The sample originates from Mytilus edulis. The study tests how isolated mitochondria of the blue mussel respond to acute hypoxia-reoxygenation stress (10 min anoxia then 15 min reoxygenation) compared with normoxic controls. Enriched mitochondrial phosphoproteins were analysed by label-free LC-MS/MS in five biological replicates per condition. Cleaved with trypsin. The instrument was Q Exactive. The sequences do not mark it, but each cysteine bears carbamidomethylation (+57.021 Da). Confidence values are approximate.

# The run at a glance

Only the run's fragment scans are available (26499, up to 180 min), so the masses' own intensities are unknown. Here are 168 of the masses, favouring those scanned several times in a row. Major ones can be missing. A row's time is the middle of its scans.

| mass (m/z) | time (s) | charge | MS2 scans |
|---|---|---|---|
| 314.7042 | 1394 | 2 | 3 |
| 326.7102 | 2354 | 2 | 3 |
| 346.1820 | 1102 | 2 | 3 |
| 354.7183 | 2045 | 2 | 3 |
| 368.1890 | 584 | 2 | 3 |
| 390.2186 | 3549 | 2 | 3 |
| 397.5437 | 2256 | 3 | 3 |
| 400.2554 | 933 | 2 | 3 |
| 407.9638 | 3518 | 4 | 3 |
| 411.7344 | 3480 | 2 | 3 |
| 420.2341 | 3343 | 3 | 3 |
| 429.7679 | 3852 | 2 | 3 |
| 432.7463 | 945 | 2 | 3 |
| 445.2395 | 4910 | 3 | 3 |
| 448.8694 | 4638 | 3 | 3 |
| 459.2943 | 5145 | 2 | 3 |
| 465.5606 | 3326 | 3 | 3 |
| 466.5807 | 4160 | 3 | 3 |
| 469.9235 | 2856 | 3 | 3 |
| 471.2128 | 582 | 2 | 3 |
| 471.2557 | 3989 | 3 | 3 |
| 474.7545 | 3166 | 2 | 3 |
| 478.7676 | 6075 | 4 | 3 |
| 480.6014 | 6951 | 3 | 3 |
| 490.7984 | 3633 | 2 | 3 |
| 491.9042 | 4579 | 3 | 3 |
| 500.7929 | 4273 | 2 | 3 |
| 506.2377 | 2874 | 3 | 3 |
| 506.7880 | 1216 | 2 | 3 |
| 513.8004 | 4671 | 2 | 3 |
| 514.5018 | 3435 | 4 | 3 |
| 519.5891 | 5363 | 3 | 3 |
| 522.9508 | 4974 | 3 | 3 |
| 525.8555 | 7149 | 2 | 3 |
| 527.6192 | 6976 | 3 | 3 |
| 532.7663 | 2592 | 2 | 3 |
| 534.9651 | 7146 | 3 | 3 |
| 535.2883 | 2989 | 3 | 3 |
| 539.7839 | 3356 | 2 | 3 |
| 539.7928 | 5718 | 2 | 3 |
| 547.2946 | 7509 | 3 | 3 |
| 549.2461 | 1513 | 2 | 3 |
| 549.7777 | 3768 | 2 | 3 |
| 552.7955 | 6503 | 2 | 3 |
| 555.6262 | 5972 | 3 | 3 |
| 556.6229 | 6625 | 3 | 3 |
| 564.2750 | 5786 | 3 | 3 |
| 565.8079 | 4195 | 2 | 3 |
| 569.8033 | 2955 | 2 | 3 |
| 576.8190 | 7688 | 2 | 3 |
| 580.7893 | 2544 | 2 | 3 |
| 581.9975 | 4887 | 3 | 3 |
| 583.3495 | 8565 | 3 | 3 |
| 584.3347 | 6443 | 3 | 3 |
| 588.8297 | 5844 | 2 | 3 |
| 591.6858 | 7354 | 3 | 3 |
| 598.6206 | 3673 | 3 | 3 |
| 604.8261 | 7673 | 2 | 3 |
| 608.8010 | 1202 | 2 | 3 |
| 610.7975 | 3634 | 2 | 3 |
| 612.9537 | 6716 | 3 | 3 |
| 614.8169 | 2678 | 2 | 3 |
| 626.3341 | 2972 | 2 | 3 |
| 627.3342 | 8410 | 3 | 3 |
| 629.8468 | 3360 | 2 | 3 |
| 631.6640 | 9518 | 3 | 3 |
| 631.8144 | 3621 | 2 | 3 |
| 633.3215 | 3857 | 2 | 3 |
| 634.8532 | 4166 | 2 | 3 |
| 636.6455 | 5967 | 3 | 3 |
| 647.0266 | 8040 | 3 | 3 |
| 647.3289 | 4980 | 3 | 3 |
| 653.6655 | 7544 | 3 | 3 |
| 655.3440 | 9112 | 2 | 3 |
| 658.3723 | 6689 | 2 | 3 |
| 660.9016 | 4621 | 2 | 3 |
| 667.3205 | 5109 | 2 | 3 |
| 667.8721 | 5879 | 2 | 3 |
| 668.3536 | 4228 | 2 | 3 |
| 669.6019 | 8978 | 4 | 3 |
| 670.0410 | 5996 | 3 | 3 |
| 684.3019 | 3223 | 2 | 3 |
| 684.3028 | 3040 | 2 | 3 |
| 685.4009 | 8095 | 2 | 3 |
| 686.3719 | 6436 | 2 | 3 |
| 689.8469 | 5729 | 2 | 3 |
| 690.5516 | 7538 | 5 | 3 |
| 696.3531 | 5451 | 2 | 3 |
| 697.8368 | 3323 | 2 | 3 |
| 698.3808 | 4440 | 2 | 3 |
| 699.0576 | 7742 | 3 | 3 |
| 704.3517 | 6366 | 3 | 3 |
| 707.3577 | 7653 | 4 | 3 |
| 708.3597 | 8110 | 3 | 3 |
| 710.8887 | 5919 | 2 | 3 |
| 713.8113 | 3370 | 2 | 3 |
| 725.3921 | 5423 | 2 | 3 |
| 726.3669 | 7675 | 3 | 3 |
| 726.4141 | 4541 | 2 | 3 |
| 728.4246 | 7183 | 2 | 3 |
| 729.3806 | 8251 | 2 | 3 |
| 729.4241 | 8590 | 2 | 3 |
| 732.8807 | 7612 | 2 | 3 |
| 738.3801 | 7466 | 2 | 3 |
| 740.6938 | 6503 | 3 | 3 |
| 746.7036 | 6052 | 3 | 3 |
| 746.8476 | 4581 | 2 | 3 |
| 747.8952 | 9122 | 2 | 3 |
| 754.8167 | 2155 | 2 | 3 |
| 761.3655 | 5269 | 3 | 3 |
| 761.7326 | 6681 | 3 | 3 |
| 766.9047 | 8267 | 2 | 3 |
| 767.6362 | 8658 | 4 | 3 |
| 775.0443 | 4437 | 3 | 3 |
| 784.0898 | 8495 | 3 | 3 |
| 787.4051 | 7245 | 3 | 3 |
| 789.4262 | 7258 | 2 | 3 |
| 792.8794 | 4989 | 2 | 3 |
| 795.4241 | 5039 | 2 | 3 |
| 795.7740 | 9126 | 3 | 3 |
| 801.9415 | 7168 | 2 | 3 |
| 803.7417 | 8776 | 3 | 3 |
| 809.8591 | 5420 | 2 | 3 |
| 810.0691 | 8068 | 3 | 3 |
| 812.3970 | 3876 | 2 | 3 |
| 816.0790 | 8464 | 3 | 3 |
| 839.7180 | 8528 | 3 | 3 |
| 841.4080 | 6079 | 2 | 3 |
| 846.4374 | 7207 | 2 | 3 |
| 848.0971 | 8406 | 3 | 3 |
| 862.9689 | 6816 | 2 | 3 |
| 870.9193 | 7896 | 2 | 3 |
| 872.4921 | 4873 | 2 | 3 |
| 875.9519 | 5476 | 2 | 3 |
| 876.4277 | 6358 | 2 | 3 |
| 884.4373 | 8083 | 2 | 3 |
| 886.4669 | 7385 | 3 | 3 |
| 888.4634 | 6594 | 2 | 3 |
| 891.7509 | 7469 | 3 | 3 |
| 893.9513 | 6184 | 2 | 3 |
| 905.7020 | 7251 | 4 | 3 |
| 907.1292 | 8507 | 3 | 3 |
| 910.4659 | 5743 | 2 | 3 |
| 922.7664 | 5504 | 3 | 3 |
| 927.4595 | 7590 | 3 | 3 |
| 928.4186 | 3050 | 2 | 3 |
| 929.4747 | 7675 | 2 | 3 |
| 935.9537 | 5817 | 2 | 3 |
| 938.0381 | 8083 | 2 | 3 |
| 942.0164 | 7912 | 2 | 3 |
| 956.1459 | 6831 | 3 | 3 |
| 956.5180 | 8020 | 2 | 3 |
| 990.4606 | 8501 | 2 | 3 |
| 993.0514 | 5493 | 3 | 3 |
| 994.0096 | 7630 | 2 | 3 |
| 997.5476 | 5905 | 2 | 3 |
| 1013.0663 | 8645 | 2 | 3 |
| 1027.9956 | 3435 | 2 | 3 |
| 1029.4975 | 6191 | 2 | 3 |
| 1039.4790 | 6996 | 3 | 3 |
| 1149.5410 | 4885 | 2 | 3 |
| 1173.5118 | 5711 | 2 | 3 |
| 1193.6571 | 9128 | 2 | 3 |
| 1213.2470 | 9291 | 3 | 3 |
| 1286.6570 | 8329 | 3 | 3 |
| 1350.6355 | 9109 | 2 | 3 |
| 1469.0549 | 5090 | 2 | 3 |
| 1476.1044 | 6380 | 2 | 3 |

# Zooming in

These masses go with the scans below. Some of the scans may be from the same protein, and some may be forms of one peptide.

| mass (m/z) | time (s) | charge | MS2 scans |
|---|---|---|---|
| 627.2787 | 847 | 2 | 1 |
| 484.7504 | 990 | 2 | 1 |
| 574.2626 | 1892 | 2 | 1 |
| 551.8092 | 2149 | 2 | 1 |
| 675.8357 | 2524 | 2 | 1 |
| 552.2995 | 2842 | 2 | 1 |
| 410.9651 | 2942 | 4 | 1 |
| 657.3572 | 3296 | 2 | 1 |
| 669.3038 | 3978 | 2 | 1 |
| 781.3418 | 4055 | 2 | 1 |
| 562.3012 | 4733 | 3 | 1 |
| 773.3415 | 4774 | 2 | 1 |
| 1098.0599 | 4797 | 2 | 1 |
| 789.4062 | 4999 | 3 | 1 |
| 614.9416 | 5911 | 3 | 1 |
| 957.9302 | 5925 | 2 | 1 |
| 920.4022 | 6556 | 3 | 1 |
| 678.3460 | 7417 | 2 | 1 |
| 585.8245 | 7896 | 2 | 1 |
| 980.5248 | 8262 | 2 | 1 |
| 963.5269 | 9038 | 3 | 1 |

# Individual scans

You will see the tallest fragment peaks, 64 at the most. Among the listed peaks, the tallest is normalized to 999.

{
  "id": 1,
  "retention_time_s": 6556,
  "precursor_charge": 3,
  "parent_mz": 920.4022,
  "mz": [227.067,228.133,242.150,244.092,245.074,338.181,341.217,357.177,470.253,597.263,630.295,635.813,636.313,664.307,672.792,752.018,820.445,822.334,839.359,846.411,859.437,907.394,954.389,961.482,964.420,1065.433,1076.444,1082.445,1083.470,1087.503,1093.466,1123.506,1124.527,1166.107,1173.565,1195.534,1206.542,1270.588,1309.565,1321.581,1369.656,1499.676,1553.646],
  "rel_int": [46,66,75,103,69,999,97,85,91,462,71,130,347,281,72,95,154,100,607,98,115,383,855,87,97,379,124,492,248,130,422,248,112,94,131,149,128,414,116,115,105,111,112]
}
Call: YYSHIENWLDENLQDNQGSDYR (confidence 0.99)
Protein: ANPEP (MEDL_617, A0A8S3PNA1)
Assigned peaks: y2 = 338.18, y8 = 954.39, y7 = 839.36, y9 = 1082.45, y5 = 597.26, b8 = 1093.47, b7 = 907.39, y9-NH3 = 1065.43, a5 = 636.31, b5 = 664.31, y10 = 1195.53, b9 = 1206.54, b8-NH3 = 1076.44, y11 = 1309.57, b10 = 1321.58, y13 = 1553.65, int EN = 244.09, y7-NH3 = 822.33, int IEN = 357.18, int LQ = 242.15, int DE = 245.07, int NL = 228.13, int DE-H2O = 227.07

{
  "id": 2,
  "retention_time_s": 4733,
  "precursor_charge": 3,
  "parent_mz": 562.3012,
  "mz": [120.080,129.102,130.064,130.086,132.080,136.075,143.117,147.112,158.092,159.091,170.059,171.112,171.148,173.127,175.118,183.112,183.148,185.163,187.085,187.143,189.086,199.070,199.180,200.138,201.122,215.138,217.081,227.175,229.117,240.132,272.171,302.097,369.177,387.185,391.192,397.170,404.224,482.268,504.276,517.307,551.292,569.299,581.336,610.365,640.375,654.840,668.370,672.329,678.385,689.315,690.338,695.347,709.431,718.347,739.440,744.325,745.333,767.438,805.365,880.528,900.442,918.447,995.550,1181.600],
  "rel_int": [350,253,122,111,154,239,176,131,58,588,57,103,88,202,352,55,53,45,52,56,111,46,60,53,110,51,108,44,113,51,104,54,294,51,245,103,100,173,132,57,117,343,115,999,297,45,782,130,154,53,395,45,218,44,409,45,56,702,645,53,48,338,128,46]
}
Call: RPIDSVVLDEGISER (confidence 0.99)
Protein: BCS1 (MEDL_54450, A0A8S3U941)
Assigned peaks: b6 = 668.37, b7 = 767.44, y7 = 805.37, a7 = 739.44, y6 = 690.34, y1 = 175.12, b5 = 569.30, y8 = 918.45, a6 = 640.38, y3 = 391.19, int IS-CO = 173.13, int GI-CO = 143.12, b4 = 482.27, y4 = 504.28, y6-H2O = 672.33, b9 = 995.55, b5-H2O = 551.29, int ID = 229.12, int SE-CO = 189.09, int IS = 201.12, int SE = 217.08, int GI = 171.11, y1-NH3 = 158.09, int IS-H2O = 183.11, int DEG = 302.10, b8 = 880.53, int EGIS = 387.19, y8-H2O = 900.44, b11 = 1181.60, int SE-H2O = 199.07

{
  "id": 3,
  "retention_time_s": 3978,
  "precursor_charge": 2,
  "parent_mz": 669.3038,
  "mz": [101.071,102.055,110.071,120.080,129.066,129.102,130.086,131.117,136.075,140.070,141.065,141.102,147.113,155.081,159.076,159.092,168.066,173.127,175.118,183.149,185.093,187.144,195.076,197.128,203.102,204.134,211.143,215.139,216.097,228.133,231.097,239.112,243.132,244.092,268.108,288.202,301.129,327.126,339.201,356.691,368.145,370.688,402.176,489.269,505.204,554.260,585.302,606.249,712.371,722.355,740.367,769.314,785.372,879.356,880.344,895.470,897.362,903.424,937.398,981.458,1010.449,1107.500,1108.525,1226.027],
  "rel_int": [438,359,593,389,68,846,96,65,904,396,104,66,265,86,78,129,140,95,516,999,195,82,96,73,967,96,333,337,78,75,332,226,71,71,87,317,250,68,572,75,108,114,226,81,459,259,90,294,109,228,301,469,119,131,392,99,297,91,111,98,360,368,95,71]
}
Call: TEPLQYTHYGE (confidence 0.99)
Protein: GTP:AMP phosphotransferase, mitochondrial (MEDL_46075, A0A8S3TQ79)
Assigned peaks: a2 = 203.10, Imm-Y = 136.08, Imm-H = 110.07, int PLQ = 339.20, y6 = 769.31, y4 = 505.20, Imm-Q = 101.07, y7-NH3 = 880.34, y9 = 1107.50, y8 = 1010.45, Imm-E = 102.06, b2 = 231.10, int PLQYTH = 740.37, y7 = 897.36, y5 = 606.25, y9^2 = 554.26, int YTH = 402.18, y7-H2O = 879.36, y3 = 368.15

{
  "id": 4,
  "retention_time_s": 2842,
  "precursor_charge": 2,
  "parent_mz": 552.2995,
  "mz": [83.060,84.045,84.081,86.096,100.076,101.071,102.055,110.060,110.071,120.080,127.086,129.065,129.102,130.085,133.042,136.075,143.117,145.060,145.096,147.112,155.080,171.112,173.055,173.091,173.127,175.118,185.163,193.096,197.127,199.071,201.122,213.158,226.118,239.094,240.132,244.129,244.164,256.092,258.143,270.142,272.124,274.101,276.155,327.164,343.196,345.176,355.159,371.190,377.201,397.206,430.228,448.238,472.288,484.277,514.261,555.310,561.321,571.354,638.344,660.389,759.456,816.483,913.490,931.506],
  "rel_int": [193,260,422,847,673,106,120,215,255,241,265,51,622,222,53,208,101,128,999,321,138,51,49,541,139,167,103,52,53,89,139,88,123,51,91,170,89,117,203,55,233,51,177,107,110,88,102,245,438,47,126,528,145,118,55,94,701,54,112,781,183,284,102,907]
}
Call: ATN[Deamidated]GVVLATEK (confidence 0.99)
Protein: Proteasome subunit alpha type (MEDL_62465, A0A8S3UYV2)
Assigned peaks: a2 = 145.10, y9 = 931.51, Imm-L/I = 86.10, y6 = 660.39, y5 = 561.32, y1-H2O = 129.10, b2 = 173.09, y4 = 448.24, y3 = 377.20, Imm-K-NH3 = 84.08, y1 = 147.11, y8 = 816.48, Imm-E-H2O = 84.05, int N[Deamidated]GVV = 371.19, int N[Deamidated]GV = 272.12, y1-NH3 = 130.09, y2-H2O = 258.14, y7 = 759.46, y2 = 276.16, b2-H2O = 155.08, int N[Deamidated]G-CO = 145.06, y4-H2O = 430.23, Imm-E = 102.06, int TN[Deamidated]G-H2O = 256.09, b7-H2O = 638.34, int VL-CO = 185.16, y9-H2O = 913.49, int VL = 213.16, int TN[Deamidated]G = 274.10, int N[Deamidated]G = 173.06

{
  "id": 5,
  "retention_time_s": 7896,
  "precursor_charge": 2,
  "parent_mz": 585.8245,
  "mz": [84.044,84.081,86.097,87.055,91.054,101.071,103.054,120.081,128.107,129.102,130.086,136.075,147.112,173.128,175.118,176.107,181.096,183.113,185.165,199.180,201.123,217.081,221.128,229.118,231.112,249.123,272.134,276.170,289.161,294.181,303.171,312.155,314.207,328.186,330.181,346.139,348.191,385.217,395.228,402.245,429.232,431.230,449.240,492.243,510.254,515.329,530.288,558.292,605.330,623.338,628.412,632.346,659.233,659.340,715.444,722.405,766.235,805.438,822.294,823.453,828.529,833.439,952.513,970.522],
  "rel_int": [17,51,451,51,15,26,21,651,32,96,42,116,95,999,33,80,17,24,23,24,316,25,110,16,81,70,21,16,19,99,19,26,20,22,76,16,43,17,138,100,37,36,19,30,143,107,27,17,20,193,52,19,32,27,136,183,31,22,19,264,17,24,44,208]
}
Call: SLFTVLDTFK (confidence 0.99)
Protein: MICOS complex subunit (MEDL_54355, A0A8S3UHE8)
Assigned peaks: a2 = 173.13, Imm-F = 120.08, Imm-L/I = 86.10, b2 = 201.12, y7 = 823.45, y8 = 970.52, y5 = 623.34, y6 = 722.41, y4 = 510.25, y3 = 395.23, int FT-CO = 221.13, y2 = 294.18, y1-H2O = 129.10, y1 = 147.11, int FT-H2O = 231.11, b3-H2O = 330.18, int FT = 249.12, Imm-K-NH3 = 84.08, y8-H2O = 952.51, b3 = 348.19, y1-NH3 = 130.09, int TVLD = 429.23, b4-H2O = 431.23, y4-H2O = 492.24, int DT = 217.08, b2-H2O = 183.11, int VLD = 328.19, y7-H2O = 805.44, int TVL = 314.21, y5-H2O = 605.33, b4 = 449.24, y5-H2O^2 = 303.17, y2-H2O = 276.17, int LD = 229.12

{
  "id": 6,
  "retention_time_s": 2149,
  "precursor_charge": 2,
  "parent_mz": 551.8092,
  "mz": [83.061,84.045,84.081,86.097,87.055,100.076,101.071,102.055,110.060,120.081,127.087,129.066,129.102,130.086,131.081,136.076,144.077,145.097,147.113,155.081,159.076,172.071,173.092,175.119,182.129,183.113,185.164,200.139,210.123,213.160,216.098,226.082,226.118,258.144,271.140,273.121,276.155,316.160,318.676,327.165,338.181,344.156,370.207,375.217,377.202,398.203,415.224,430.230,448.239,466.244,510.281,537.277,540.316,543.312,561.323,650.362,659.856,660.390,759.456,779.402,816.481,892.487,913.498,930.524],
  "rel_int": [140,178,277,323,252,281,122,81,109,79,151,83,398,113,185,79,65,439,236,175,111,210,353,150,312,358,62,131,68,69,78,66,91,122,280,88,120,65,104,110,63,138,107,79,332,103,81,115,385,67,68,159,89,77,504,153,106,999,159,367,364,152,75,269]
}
Against scan 4, the neutral mass is about 0.98 Da lighter. The peaks in common include that scan's y1, y2, y3, y4, y5, y6, y7 and y8. Shifted by that mass: that scan's y9 to 930.52.
Call: ATNGVVLATEK (confidence 0.99)
Protein: Proteasome subunit alpha type (MEDL_62465, A0A8S3UYV2)
Assigned peaks: y6 = 660.39, y5 = 561.32, a2 = 145.10, y1-H2O = 129.10, y4 = 448.24, y8 = 816.48, b2 = 173.09, y3 = 377.20, Imm-L/I = 86.10, int NGV = 271.14, Imm-K-NH3 = 84.08, y9 = 930.52, Imm-N = 87.06, y1 = 147.11, int NG = 172.07, Imm-E-H2O = 84.05, b2-H2O = 155.08, y7 = 759.46, b4 = 344.16, y2-H2O = 258.14, y2 = 276.16, y4-H2O = 430.23, y1-NH3 = 130.09, int NGVV = 370.21, int TNG = 273.12, Imm-E = 102.06, int TN = 216.10, y5-H2O = 543.31, y9-NH3 = 913.50, int VL = 213.16, int NG-CO = 144.08, a4 = 316.16, int VL-CO = 185.16

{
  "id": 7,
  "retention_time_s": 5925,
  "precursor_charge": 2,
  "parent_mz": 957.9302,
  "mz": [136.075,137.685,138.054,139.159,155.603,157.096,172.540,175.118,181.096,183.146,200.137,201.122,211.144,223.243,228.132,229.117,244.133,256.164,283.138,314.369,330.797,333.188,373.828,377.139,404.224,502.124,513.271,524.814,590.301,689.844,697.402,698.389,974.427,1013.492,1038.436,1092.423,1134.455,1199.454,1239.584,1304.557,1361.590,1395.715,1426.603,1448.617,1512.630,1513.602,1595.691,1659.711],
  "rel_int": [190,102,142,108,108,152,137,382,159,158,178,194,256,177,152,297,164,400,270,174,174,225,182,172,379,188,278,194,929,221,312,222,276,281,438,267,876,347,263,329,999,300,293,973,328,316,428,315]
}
Call: GVVFSGGLCGEM[Oxidation]DWAGTR (confidence 0.90)
Protein: Cytochrome c oxidase subunit 1 (COI, P41774)
Assigned peaks: y13-CH4SO = 1361.59, y14-CH4SO = 1448.62, y5 = 590.30, y10-CH4SO = 1134.46, y9 = 1038.44, y15-CH4SO = 1595.69, b3 = 256.16, y1 = 175.12, y4 = 404.22, y12-CH4SO = 1304.56, y14 = 1512.63, y15 = 1659.71, y9-CH4SO = 974.43, y3 = 333.19, int GGL = 228.13, b2 = 157.10

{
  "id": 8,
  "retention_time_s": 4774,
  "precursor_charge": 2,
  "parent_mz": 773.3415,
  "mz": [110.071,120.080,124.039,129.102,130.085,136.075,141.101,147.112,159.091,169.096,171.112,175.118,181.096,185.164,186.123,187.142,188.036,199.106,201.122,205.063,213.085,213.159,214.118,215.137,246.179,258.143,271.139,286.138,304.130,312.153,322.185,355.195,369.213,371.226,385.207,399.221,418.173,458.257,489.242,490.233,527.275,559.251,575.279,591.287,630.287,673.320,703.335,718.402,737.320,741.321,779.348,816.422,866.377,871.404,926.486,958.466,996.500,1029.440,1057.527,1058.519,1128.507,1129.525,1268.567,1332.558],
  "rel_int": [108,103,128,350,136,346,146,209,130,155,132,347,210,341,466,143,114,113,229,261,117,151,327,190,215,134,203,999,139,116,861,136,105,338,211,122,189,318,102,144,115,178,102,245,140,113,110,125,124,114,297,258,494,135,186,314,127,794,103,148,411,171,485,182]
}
Call: NVGM[Oxidation]VYSGMGPDFR (confidence 0.99)
Protein: Proteasome subunit alpha type (MEDL_62465, A0A8S3UYV2)
Assigned peaks: y2 = 322.19, y9 = 1029.44, y8 = 866.38, y12-CH4SO = 1268.57, a2 = 186.12, y10 = 1128.51, y1 = 175.12, Imm-Y = 136.08, b2 = 214.12, y7 = 779.35, y5 = 591.29, b3 = 271.14, b4 = 418.17, y12 = 1332.56, int VGM[Oxidation] = 304.13, b7-CH4SO = 703.34, Imm-F = 120.08

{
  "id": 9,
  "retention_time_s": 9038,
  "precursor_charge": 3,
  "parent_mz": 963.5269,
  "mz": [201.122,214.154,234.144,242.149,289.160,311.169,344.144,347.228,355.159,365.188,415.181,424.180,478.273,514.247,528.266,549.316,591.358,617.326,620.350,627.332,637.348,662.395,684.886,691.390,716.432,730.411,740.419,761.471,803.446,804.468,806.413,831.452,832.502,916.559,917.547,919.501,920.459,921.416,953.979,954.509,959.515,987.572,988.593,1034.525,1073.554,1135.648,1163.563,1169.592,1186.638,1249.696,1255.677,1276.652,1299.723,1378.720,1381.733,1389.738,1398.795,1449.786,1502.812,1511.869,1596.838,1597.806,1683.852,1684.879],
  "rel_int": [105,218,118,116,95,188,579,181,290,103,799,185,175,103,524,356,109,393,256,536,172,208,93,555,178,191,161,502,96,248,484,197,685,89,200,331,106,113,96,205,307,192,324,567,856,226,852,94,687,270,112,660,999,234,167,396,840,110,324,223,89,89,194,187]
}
Call: LNHLLAVAPEQSIILLEDIDAAFLNR (confidence 0.90)
Protein: BCS1 (MEDL_54450, A0A8S3U941)
Assigned peaks: y10 = 1163.56, int DIDA = 415.18, b11 = 1186.64, b8 = 832.50, y11 = 1276.65, int DID = 344.14, y9 = 1034.53, y6 = 691.39, b7 = 761.47, y7 = 806.41, y12 = 1389.74, y4 = 549.32, y8 = 919.50, y13 = 1502.81, int PEQ = 355.16, y5 = 620.35, b6 = 662.40, b4 = 478.27, b12^2 = 637.35, int AVA = 242.15, b12-H2O = 1255.68, b5 = 591.36, b3 = 365.19, y2 = 289.16, b13-H2O^2 = 684.89

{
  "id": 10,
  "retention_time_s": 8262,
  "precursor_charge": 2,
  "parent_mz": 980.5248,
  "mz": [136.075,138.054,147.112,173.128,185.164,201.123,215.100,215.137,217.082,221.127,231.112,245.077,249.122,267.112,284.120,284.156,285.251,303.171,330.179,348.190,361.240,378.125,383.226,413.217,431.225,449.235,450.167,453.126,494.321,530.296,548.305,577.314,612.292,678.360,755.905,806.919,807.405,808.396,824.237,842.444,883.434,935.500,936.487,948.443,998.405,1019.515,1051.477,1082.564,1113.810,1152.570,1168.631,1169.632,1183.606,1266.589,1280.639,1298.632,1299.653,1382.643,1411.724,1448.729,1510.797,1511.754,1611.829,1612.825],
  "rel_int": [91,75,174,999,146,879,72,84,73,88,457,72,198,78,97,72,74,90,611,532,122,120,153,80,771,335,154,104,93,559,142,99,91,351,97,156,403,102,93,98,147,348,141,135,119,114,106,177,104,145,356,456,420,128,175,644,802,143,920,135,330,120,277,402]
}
Call: SLFTVLDTFKETTDTIK selected as M+1 (confidence 0.99)
Protein: MICOS complex subunit (MEDL_54355, A0A8S3UHE8)
Assigned peaks: a2 = 173.13, y12 = 1411.72, b2 = 201.12, b4-H2O = 431.23, y11 = 1298.63, b3-H2O = 330.18, b5-H2O = 530.30, b3 = 348.19, int FT-H2O = 231.11, y10 = 1183.61, y7 = 807.41, y14+i = 1612.83, y6 = 678.36, y8 = 935.50, b4 = 449.24, y13 = 1510.80, y14 = 1611.83, int FT = 249.12, y9 = 1082.56, y11-H2O = 1280.64, y1 = 147.11, b5 = 548.31, y16^2 = 936.49, y3 = 361.24, y5 = 577.31, y13^2 = 755.91, int FT-CO = 221.13, int TI = 215.14, int DT = 217.08

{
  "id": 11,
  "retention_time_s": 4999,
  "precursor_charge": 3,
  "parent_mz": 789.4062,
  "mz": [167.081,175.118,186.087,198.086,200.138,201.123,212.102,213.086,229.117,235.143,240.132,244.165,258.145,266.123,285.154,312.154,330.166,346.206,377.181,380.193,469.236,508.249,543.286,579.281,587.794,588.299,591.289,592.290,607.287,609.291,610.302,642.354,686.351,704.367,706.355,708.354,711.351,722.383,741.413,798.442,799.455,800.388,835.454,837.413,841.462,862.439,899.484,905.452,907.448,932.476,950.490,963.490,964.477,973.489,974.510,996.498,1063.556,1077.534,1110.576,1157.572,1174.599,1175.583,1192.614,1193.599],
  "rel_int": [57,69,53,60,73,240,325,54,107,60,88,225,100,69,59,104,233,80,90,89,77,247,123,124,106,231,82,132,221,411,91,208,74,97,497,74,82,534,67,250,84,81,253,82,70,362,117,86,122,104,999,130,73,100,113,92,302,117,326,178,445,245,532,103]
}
Call: IEHQTILDIEPNTGVVM[Oxidation]NAQK (confidence 0.99)
Protein: SCARB2 (MEDL_19280, A0A8S3RDH0)
Assigned peaks: b8 = 950.49, b6 = 722.38, b10 = 1192.61, y6 = 706.36, y11 = 1174.60, b5 = 609.29, y8 = 862.44, int PN = 212.10, b7 = 835.45, y8-CH4SO = 798.44, b4 = 508.25, b10-NH3 = 1175.58, int LD-CO = 201.12, b10-NH3^2 = 588.30, y5 = 607.29, y6-CH4SO = 642.35, y11-NH3 = 1157.57, y9 = 963.49, y11-NH3^2 = 579.28, y5-CH4SO = 543.29, y10 = 1077.53, int LD = 229.12, y11^2 = 587.79, b8-H2O = 932.48, y2-NH3 = 258.15, b6-H2O = 704.37, b3 = 380.19, b5-H2O = 591.29, y3 = 346.21, int PNTGV = 469.24, int HQ = 266.12, int NA = 186.09

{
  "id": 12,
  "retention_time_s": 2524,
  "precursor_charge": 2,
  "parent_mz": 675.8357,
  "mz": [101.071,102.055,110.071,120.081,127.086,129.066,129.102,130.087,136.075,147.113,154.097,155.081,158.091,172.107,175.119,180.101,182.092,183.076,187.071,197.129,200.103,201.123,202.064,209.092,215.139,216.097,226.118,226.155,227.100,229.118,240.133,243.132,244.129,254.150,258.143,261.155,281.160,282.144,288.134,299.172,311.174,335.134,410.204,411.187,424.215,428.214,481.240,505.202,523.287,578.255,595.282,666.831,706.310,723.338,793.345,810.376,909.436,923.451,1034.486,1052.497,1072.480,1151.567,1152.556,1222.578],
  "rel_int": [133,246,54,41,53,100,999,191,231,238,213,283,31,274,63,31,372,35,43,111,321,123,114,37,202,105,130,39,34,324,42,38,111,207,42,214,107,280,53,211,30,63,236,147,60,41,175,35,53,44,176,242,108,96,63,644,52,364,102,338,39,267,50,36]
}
Call: QAVEISQNGYNK (confidence 0.99)
Protein: MICOS complex subunit (MEDL_54355, A0A8S3UHE8)
Assigned peaks: y1-H2O = 129.10, y7 = 810.38, b2-H2O = 182.09, y8 = 923.45, y9 = 1052.50, int VE = 229.12, b2 = 200.10, b3-NH3 = 282.14, a2 = 172.11, y10 = 1151.57, Imm-E = 102.06, prec-H2O^2 = 666.83, y1 = 147.11, b4-H2O = 410.20, Imm-Y = 136.08, y2 = 261.16, b3 = 299.17, int EI-CO = 215.14, y1-NH3 = 130.09, y5 = 595.28, y4 = 481.24, b4-NH3 = 411.19, a1 = 101.07, int IS = 201.12, y2-NH3 = 244.13, y6-NH3 = 706.31, b3-H2O = 281.16, int SQ = 216.10, y9-H2O = 1034.49, y6 = 723.34, int NGY = 335.13, y7-NH3 = 793.35, y3 = 424.22, b5-H2O = 523.29, b9-H2O = 909.44, y5-NH3 = 578.26, b4 = 428.21, int EI = 243.13, b2-NH3 = 183.08

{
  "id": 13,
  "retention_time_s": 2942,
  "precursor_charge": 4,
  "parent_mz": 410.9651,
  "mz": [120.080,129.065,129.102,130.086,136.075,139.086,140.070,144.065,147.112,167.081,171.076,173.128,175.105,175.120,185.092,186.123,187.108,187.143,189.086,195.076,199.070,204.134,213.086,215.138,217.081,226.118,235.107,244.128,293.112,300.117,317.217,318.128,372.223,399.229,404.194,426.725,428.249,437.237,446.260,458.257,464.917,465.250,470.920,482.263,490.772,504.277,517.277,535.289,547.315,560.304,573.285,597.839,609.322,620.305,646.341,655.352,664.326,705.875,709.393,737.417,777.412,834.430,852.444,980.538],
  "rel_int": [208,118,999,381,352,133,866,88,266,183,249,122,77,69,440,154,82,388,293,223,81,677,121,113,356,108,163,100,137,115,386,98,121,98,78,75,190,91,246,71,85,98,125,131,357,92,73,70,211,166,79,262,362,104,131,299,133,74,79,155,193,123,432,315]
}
Call: ETTDTIKDKYEIGK (confidence 0.99)
Protein: MICOS complex subunit (MEDL_54355, A0A8S3UHE8)
Assigned peaks: y1-H2O = 129.10, y2 = 204.13, y7 = 852.44, int TI-CO = 187.14, y3 = 317.22, y1-NH3 = 130.09, y5 = 609.32, y8^2 = 490.77, int TD = 217.08, Imm-Y = 136.08, y8 = 980.54, y11^2 = 655.35, int TD-CO = 189.09, y1 = 147.11, y10^2 = 597.84, y4 = 446.26, y9^2 = 547.32, y4-H2O = 428.25, y6 = 737.42, y2-H2O = 186.12, int YE = 293.11, y8-NH3^2 = 482.26, y11-H2O^2 = 646.34, y12^3 = 470.92, y7-H2O = 834.43, int KDK = 372.22, b2-H2O = 213.09, int TTD-H2O = 300.12, int TI = 215.14, int KD = 244.13, int TTD = 318.13, y11^3 = 437.24, y2-NH3 = 187.11, int TD-H2O = 199.07, y7^2 = 426.73, y12^2 = 705.88, int DTIK = 458.26, int KDKY = 535.29

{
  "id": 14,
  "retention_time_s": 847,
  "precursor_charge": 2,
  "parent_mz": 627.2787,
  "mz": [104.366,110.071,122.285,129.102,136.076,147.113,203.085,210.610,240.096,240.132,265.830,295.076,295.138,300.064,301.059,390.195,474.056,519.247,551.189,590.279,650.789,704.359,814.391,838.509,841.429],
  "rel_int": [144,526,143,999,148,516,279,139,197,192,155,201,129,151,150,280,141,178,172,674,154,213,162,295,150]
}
Call: M[Oxidation]M[Oxidation]QQIAENEK (confidence 0.99)
Protein: Uncharacterized protein (MEDL_63220, A0A8S3V9R3)
Assigned peaks: y1-H2O = 129.10, y5 = 590.28, y1 = 147.11, y3 = 390.20, b2 = 295.08, y4 = 519.25, b4 = 551.19, y7-NH3 = 814.39

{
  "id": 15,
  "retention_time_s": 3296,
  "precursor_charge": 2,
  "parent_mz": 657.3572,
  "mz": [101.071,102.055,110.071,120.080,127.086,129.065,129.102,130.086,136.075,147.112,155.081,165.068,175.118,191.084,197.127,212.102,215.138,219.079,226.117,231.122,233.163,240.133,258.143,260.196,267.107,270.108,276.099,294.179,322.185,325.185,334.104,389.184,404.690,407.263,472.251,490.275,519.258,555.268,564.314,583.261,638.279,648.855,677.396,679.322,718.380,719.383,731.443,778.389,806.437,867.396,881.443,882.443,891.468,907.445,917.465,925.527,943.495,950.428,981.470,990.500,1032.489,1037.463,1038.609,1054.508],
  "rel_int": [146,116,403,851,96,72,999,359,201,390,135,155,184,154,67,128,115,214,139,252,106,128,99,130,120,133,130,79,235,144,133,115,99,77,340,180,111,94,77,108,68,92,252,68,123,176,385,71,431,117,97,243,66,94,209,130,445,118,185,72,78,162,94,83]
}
Call: M[Oxidation]QLGHPGAVFLK (confidence 0.99)
Protein: Cytochrome c oxidase subunit 1 (COI, P41774)
Assigned peaks: y1-H2O = 129.10, Imm-F = 120.08, Imm-H = 110.07, y1 = 147.11, y7 = 731.44, y1-NH3 = 130.09, int PGAVF = 472.25, Imm-Q = 101.07, b3-CH4SO = 325.19, int PGA = 226.12, b2 = 276.10, y2 = 260.20, y9 = 925.53, b2-CH4SO = 212.10, b3 = 389.18, b5 = 583.26, b8^2 = 404.69, b9 = 907.45, y10 = 1038.61, a5 = 555.27, b10 = 1054.51, y3 = 407.26

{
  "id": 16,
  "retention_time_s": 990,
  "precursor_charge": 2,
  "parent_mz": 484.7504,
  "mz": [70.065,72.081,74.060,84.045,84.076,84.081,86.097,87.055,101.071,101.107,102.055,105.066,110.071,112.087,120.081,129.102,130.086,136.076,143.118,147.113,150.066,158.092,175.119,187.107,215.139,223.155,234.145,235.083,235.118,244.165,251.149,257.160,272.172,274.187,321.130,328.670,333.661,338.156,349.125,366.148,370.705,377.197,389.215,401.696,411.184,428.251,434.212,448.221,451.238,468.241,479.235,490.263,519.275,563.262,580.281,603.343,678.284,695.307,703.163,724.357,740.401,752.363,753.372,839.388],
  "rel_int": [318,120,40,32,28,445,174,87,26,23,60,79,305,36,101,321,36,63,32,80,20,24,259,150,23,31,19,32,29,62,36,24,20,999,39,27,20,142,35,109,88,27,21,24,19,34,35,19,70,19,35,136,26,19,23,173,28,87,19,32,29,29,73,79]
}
Call: GGNHITDVR (confidence 0.99)
Protein: ANPEP (MEDL_617, A0A8S3PNA1)
Assigned peaks: y2 = 274.19, Imm-H = 110.07, y1 = 175.12, Imm-L/I = 86.10, y5 = 603.34, a4 = 338.16, y4 = 490.26, Imm-V = 72.08, b4 = 366.15, y6^2 = 370.71, a2 = 87.06, b7 = 695.31, a5 = 451.24, Imm-T = 74.06, Imm-R-NH3 = 112.09, int HI = 251.15, b5 = 479.24, b4-NH3 = 349.13, int HI-CO = 223.16, y6 = 740.40, b7-NH3 = 678.28, y2-NH3 = 257.16, y1-NH3 = 158.09, b6 = 580.28, int IT = 215.14, y3 = 389.22, b6-NH3 = 563.26

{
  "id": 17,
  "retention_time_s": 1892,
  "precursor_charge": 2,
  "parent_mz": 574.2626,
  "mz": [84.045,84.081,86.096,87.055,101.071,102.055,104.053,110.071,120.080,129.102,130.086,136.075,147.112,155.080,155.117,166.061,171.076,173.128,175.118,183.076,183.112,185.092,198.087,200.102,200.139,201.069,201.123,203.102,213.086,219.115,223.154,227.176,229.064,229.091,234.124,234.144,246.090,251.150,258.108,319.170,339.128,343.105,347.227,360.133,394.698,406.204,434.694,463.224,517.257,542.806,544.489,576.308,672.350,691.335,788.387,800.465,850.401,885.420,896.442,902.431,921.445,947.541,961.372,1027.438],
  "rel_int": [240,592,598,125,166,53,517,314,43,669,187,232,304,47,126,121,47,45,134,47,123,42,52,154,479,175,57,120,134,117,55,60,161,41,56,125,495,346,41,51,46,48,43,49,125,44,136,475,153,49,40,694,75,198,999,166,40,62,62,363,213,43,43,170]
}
Call: MNNPDLGSGSR (confidence 0.99)
Protein: ANPEP (MEDL_617, A0A8S3PNA1)
Assigned peaks: y8 = 788.39, y6 = 576.31, Imm-L/I = 86.10, Imm-M = 104.05, b2 = 246.09, y5 = 463.22, y9 = 902.43, y7 = 691.34, b2-NH3 = 229.06, int PD = 213.09, y1 = 175.12, Imm-N = 87.06, y8^2 = 394.70, y3 = 319.17, b3 = 360.13, b3-NH3 = 343.11, y4 = 406.20, int PD-CO = 185.09, int NN = 229.09

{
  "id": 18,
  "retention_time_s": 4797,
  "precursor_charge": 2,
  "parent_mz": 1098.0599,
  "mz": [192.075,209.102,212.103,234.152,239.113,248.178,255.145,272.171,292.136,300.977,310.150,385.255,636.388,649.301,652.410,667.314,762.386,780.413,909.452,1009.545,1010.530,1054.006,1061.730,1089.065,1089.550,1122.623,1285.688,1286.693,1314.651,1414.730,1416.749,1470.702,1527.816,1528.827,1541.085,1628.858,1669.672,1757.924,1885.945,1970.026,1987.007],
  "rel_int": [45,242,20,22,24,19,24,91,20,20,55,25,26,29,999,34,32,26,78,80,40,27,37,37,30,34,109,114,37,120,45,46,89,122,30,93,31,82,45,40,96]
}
Call: AHTQQTIEYIQNDPGILPR selected as M+1 (confidence 0.90)
Protein: MICOS complex subunit (MEDL_54355, A0A8S3UHE8)
Assigned peaks: y6 = 652.41, b2 = 209.10, y13+i = 1528.83, y12 = 1414.73, y11+i = 1286.69, y11 = 1285.69, y14 = 1628.86, y2 = 272.17, y13 = 1527.82, y9 = 1009.55, b3 = 310.15, b6 = 667.31, y10 = 1122.62, b7-H2O = 762.39, b6-H2O = 649.30, y3 = 385.26, y2-NH3 = 255.15, int HT = 239.11, b3-H2O = 292.14

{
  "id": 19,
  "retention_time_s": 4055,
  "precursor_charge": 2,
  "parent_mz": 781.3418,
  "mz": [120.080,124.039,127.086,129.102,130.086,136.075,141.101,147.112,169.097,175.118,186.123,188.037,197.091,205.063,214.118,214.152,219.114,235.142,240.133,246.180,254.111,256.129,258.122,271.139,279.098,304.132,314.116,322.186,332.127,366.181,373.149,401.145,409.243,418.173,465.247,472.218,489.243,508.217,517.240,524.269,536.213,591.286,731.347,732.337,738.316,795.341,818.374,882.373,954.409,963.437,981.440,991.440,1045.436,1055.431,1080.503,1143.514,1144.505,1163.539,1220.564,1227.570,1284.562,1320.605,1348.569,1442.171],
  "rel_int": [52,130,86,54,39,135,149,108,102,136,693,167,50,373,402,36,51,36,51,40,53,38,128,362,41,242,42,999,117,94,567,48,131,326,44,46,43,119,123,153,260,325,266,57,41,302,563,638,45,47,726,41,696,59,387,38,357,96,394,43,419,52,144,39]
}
Relative to scan 8, the neutral mass is about 16.00 Da heavier. Recurring here: scan 8's b2, b3, b4, y1, y2 and y5. Shifted by that mass: that scan's y7 to 795.34, y8 to 882.37, y9 to 1045.44, y10 to 1144.51, y12 to 1348.57.
Call: NVGM[Oxidation]VYSGM[Oxidation]GPDFR (confidence 0.99)
Protein: Proteasome subunit alpha type (MEDL_62465, A0A8S3UYV2)
Assigned peaks: y2 = 322.19, y9-CH4SO = 981.44, y9 = 1045.44, a2 = 186.12, y8 = 882.37, y8-CH4SO = 818.37, y12-CH4SO = 1284.56, b2 = 214.12, y10-CH4SO = 1080.50, int GM[Oxidation] = 205.06, b3 = 271.14, y10 = 1144.51, b4 = 418.17, y5 = 591.29, y7 = 795.34, y7-CH4SO = 731.35, int VGM[Oxidation] = 304.13, y12 = 1348.57, y1 = 175.12, Imm-Y = 136.08, b5 = 517.24, b3-NH3 = 254.11, Imm-F = 120.08, b2-NH3 = 197.09, b4-NH3 = 401.15, a5 = 489.24, y6 = 738.32

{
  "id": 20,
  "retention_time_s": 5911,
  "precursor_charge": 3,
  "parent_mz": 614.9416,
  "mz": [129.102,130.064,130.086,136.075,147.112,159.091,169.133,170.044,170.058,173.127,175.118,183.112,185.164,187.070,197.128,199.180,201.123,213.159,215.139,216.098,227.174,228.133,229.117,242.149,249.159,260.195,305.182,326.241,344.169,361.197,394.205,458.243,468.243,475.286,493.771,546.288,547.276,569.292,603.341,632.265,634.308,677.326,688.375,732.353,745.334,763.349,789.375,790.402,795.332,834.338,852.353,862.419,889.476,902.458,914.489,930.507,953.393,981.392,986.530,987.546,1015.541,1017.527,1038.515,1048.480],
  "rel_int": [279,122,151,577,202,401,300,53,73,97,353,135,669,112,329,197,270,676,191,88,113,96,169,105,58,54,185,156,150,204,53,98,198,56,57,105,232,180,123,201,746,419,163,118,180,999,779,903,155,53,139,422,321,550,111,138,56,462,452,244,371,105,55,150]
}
Call: KEEMGGYGEVESWWR (confidence 0.99)
Protein: Cytochrome c oxidase subunit 1 (COI, P41774)
Assigned peaks: y5 = 763.35, y4 = 634.31, Imm-Y = 136.08, b9 = 981.39, y6 = 862.42, Imm-W = 159.09, y1 = 175.12, y3 = 547.28, y2 = 361.20, b6 = 632.27, y5-H2O = 745.33, b7 = 795.33, y8 = 1048.48, y2-NH3 = 344.17, b8 = 852.35, a9 = 953.39, b8-H2O = 834.34

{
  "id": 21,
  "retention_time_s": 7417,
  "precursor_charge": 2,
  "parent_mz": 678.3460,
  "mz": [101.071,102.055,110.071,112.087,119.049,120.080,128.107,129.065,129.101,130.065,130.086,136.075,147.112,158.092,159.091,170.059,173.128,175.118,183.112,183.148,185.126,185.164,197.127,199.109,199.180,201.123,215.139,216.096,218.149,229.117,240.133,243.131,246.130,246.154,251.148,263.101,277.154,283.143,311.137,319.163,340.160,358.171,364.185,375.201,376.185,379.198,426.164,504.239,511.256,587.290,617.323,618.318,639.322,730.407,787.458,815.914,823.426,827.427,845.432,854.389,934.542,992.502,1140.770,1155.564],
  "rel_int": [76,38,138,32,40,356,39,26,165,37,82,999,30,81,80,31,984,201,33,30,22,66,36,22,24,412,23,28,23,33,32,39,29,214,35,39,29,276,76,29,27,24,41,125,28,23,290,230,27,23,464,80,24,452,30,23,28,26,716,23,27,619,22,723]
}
Call: SIYFDILEEAR (confidence 0.99)
Protein: BCS1 (MEDL_54450, A0A8S3U941)
Assigned peaks: Imm-Y = 136.08, a2 = 173.13, y9 = 1155.56, y7 = 845.43, y8 = 992.50, y5 = 617.32, y6 = 730.41, b2 = 201.12, Imm-F = 120.08, int YFD = 426.16, int YF-CO = 283.14, y4 = 504.24, y2 = 246.15, y1 = 175.12, y3 = 375.20, y1-NH3 = 158.09, int YF = 311.14, b3 = 364.19, int LE = 243.13, int FD = 263.10, Imm-E = 102.06, b2-H2O = 183.11, int DI = 229.12, Imm-R-NH3 = 112.09, int IY = 277.15, int FDI = 376.19, b4 = 511.26, y7-H2O = 827.43, y3-NH3 = 358.17, int LE-CO = 215.14

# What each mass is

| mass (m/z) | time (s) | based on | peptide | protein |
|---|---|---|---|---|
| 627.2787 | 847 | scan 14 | M[Oxidation]M[Oxidation]QQIAENEK | Uncharacterized protein (A0A8S3V9R3) |
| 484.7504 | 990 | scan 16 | GGNHITDVR | ANPEP (A0A8S3PNA1) |
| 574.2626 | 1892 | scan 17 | MNNPDLGSGSR | ANPEP (A0A8S3PNA1) |
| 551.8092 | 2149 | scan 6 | ATNGVVLATEK | Proteasome subunit alpha type (A0A8S3UYV2) |
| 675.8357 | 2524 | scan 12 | QAVEISQNGYNK | MICOS complex subunit (A0A8S3UHE8) |
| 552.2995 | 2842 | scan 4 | ATN[Deamidated]GVVLATEK | Proteasome subunit alpha type (A0A8S3UYV2) |
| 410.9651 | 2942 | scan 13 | ETTDTIKDKYEIGK | MICOS complex subunit (A0A8S3UHE8) |
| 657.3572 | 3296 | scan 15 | M[Oxidation]QLGHPGAVFLK | COI |
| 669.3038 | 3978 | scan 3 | TEPLQYTHYGE | GTP:AMP phosphotransferase, mitochondrial (A0A8S3TQ79) |
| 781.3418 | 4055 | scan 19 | NVGM[Oxidation]VYSGM[Oxidation]GPDFR | Proteasome subunit alpha type (A0A8S3UYV2) |
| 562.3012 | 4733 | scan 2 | RPIDSVVLDEGISER | BCS1 (A0A8S3U941) |
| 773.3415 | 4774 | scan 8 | NVGM[Oxidation]VYSGMGPDFR | Proteasome subunit alpha type (A0A8S3UYV2) |
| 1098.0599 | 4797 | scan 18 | AHTQQTIEYIQNDPGILPR selected as M+1 | MICOS complex subunit (A0A8S3UHE8) |
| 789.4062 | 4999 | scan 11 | IEHQTILDIEPNTGVVM[Oxidation]NAQK | SCARB2 (A0A8S3RDH0) |
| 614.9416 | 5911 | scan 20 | KEEMGGYGEVESWWR | COI |
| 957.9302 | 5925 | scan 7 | GVVFSGGLCGEM[Oxidation]DWAGTR | COI |
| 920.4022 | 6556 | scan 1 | YYSHIENWLDENLQDNQGSDYR | ANPEP (A0A8S3PNA1) |
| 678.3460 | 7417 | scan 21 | SIYFDILEEAR | BCS1 (A0A8S3U941) |
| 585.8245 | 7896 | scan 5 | SLFTVLDTFK | MICOS complex subunit (A0A8S3UHE8) |
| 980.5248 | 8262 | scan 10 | SLFTVLDTFKETTDTIK selected as M+1 | MICOS complex subunit (A0A8S3UHE8) |
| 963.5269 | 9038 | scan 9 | LNHLLAVAPEQSIILLEDIDAAFLNR | BCS1 (A0A8S3U941) |

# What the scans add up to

- Scans 1, 16 and 17: 3 peptides of ANPEP (MEDL_617, A0A8S3PNA1). These scans cover residues 79-89, 126-134 and 979-1000 of its 1053 residues.
- Scans 2, 9 and 21: 3 peptides of BCS1 (MEDL_54450, A0A8S3U941). These scans cover residues 145-155, 186-200 and 263-288 of its 299 residues.
- Scans 4, 6, 8 and 19: 2 peptides of Proteasome subunit alpha type (MEDL_62465, A0A8S3UYV2). These scans cover residues 39-49 and 70-83 of its 231 residues.
- Scans 5, 10, 12, 13 and 18: 5 peptides of MICOS complex subunit (MEDL_54355, A0A8S3UHE8). These scans cover residues 50-92 and 134-145 of its 575 residues.
- Scans 7, 15 and 20: 3 peptides of Cytochrome c oxidase subunit 1 (COI, P41774). These scans cover residues 7-21, 56-67 and 499-516 of its 551 residues.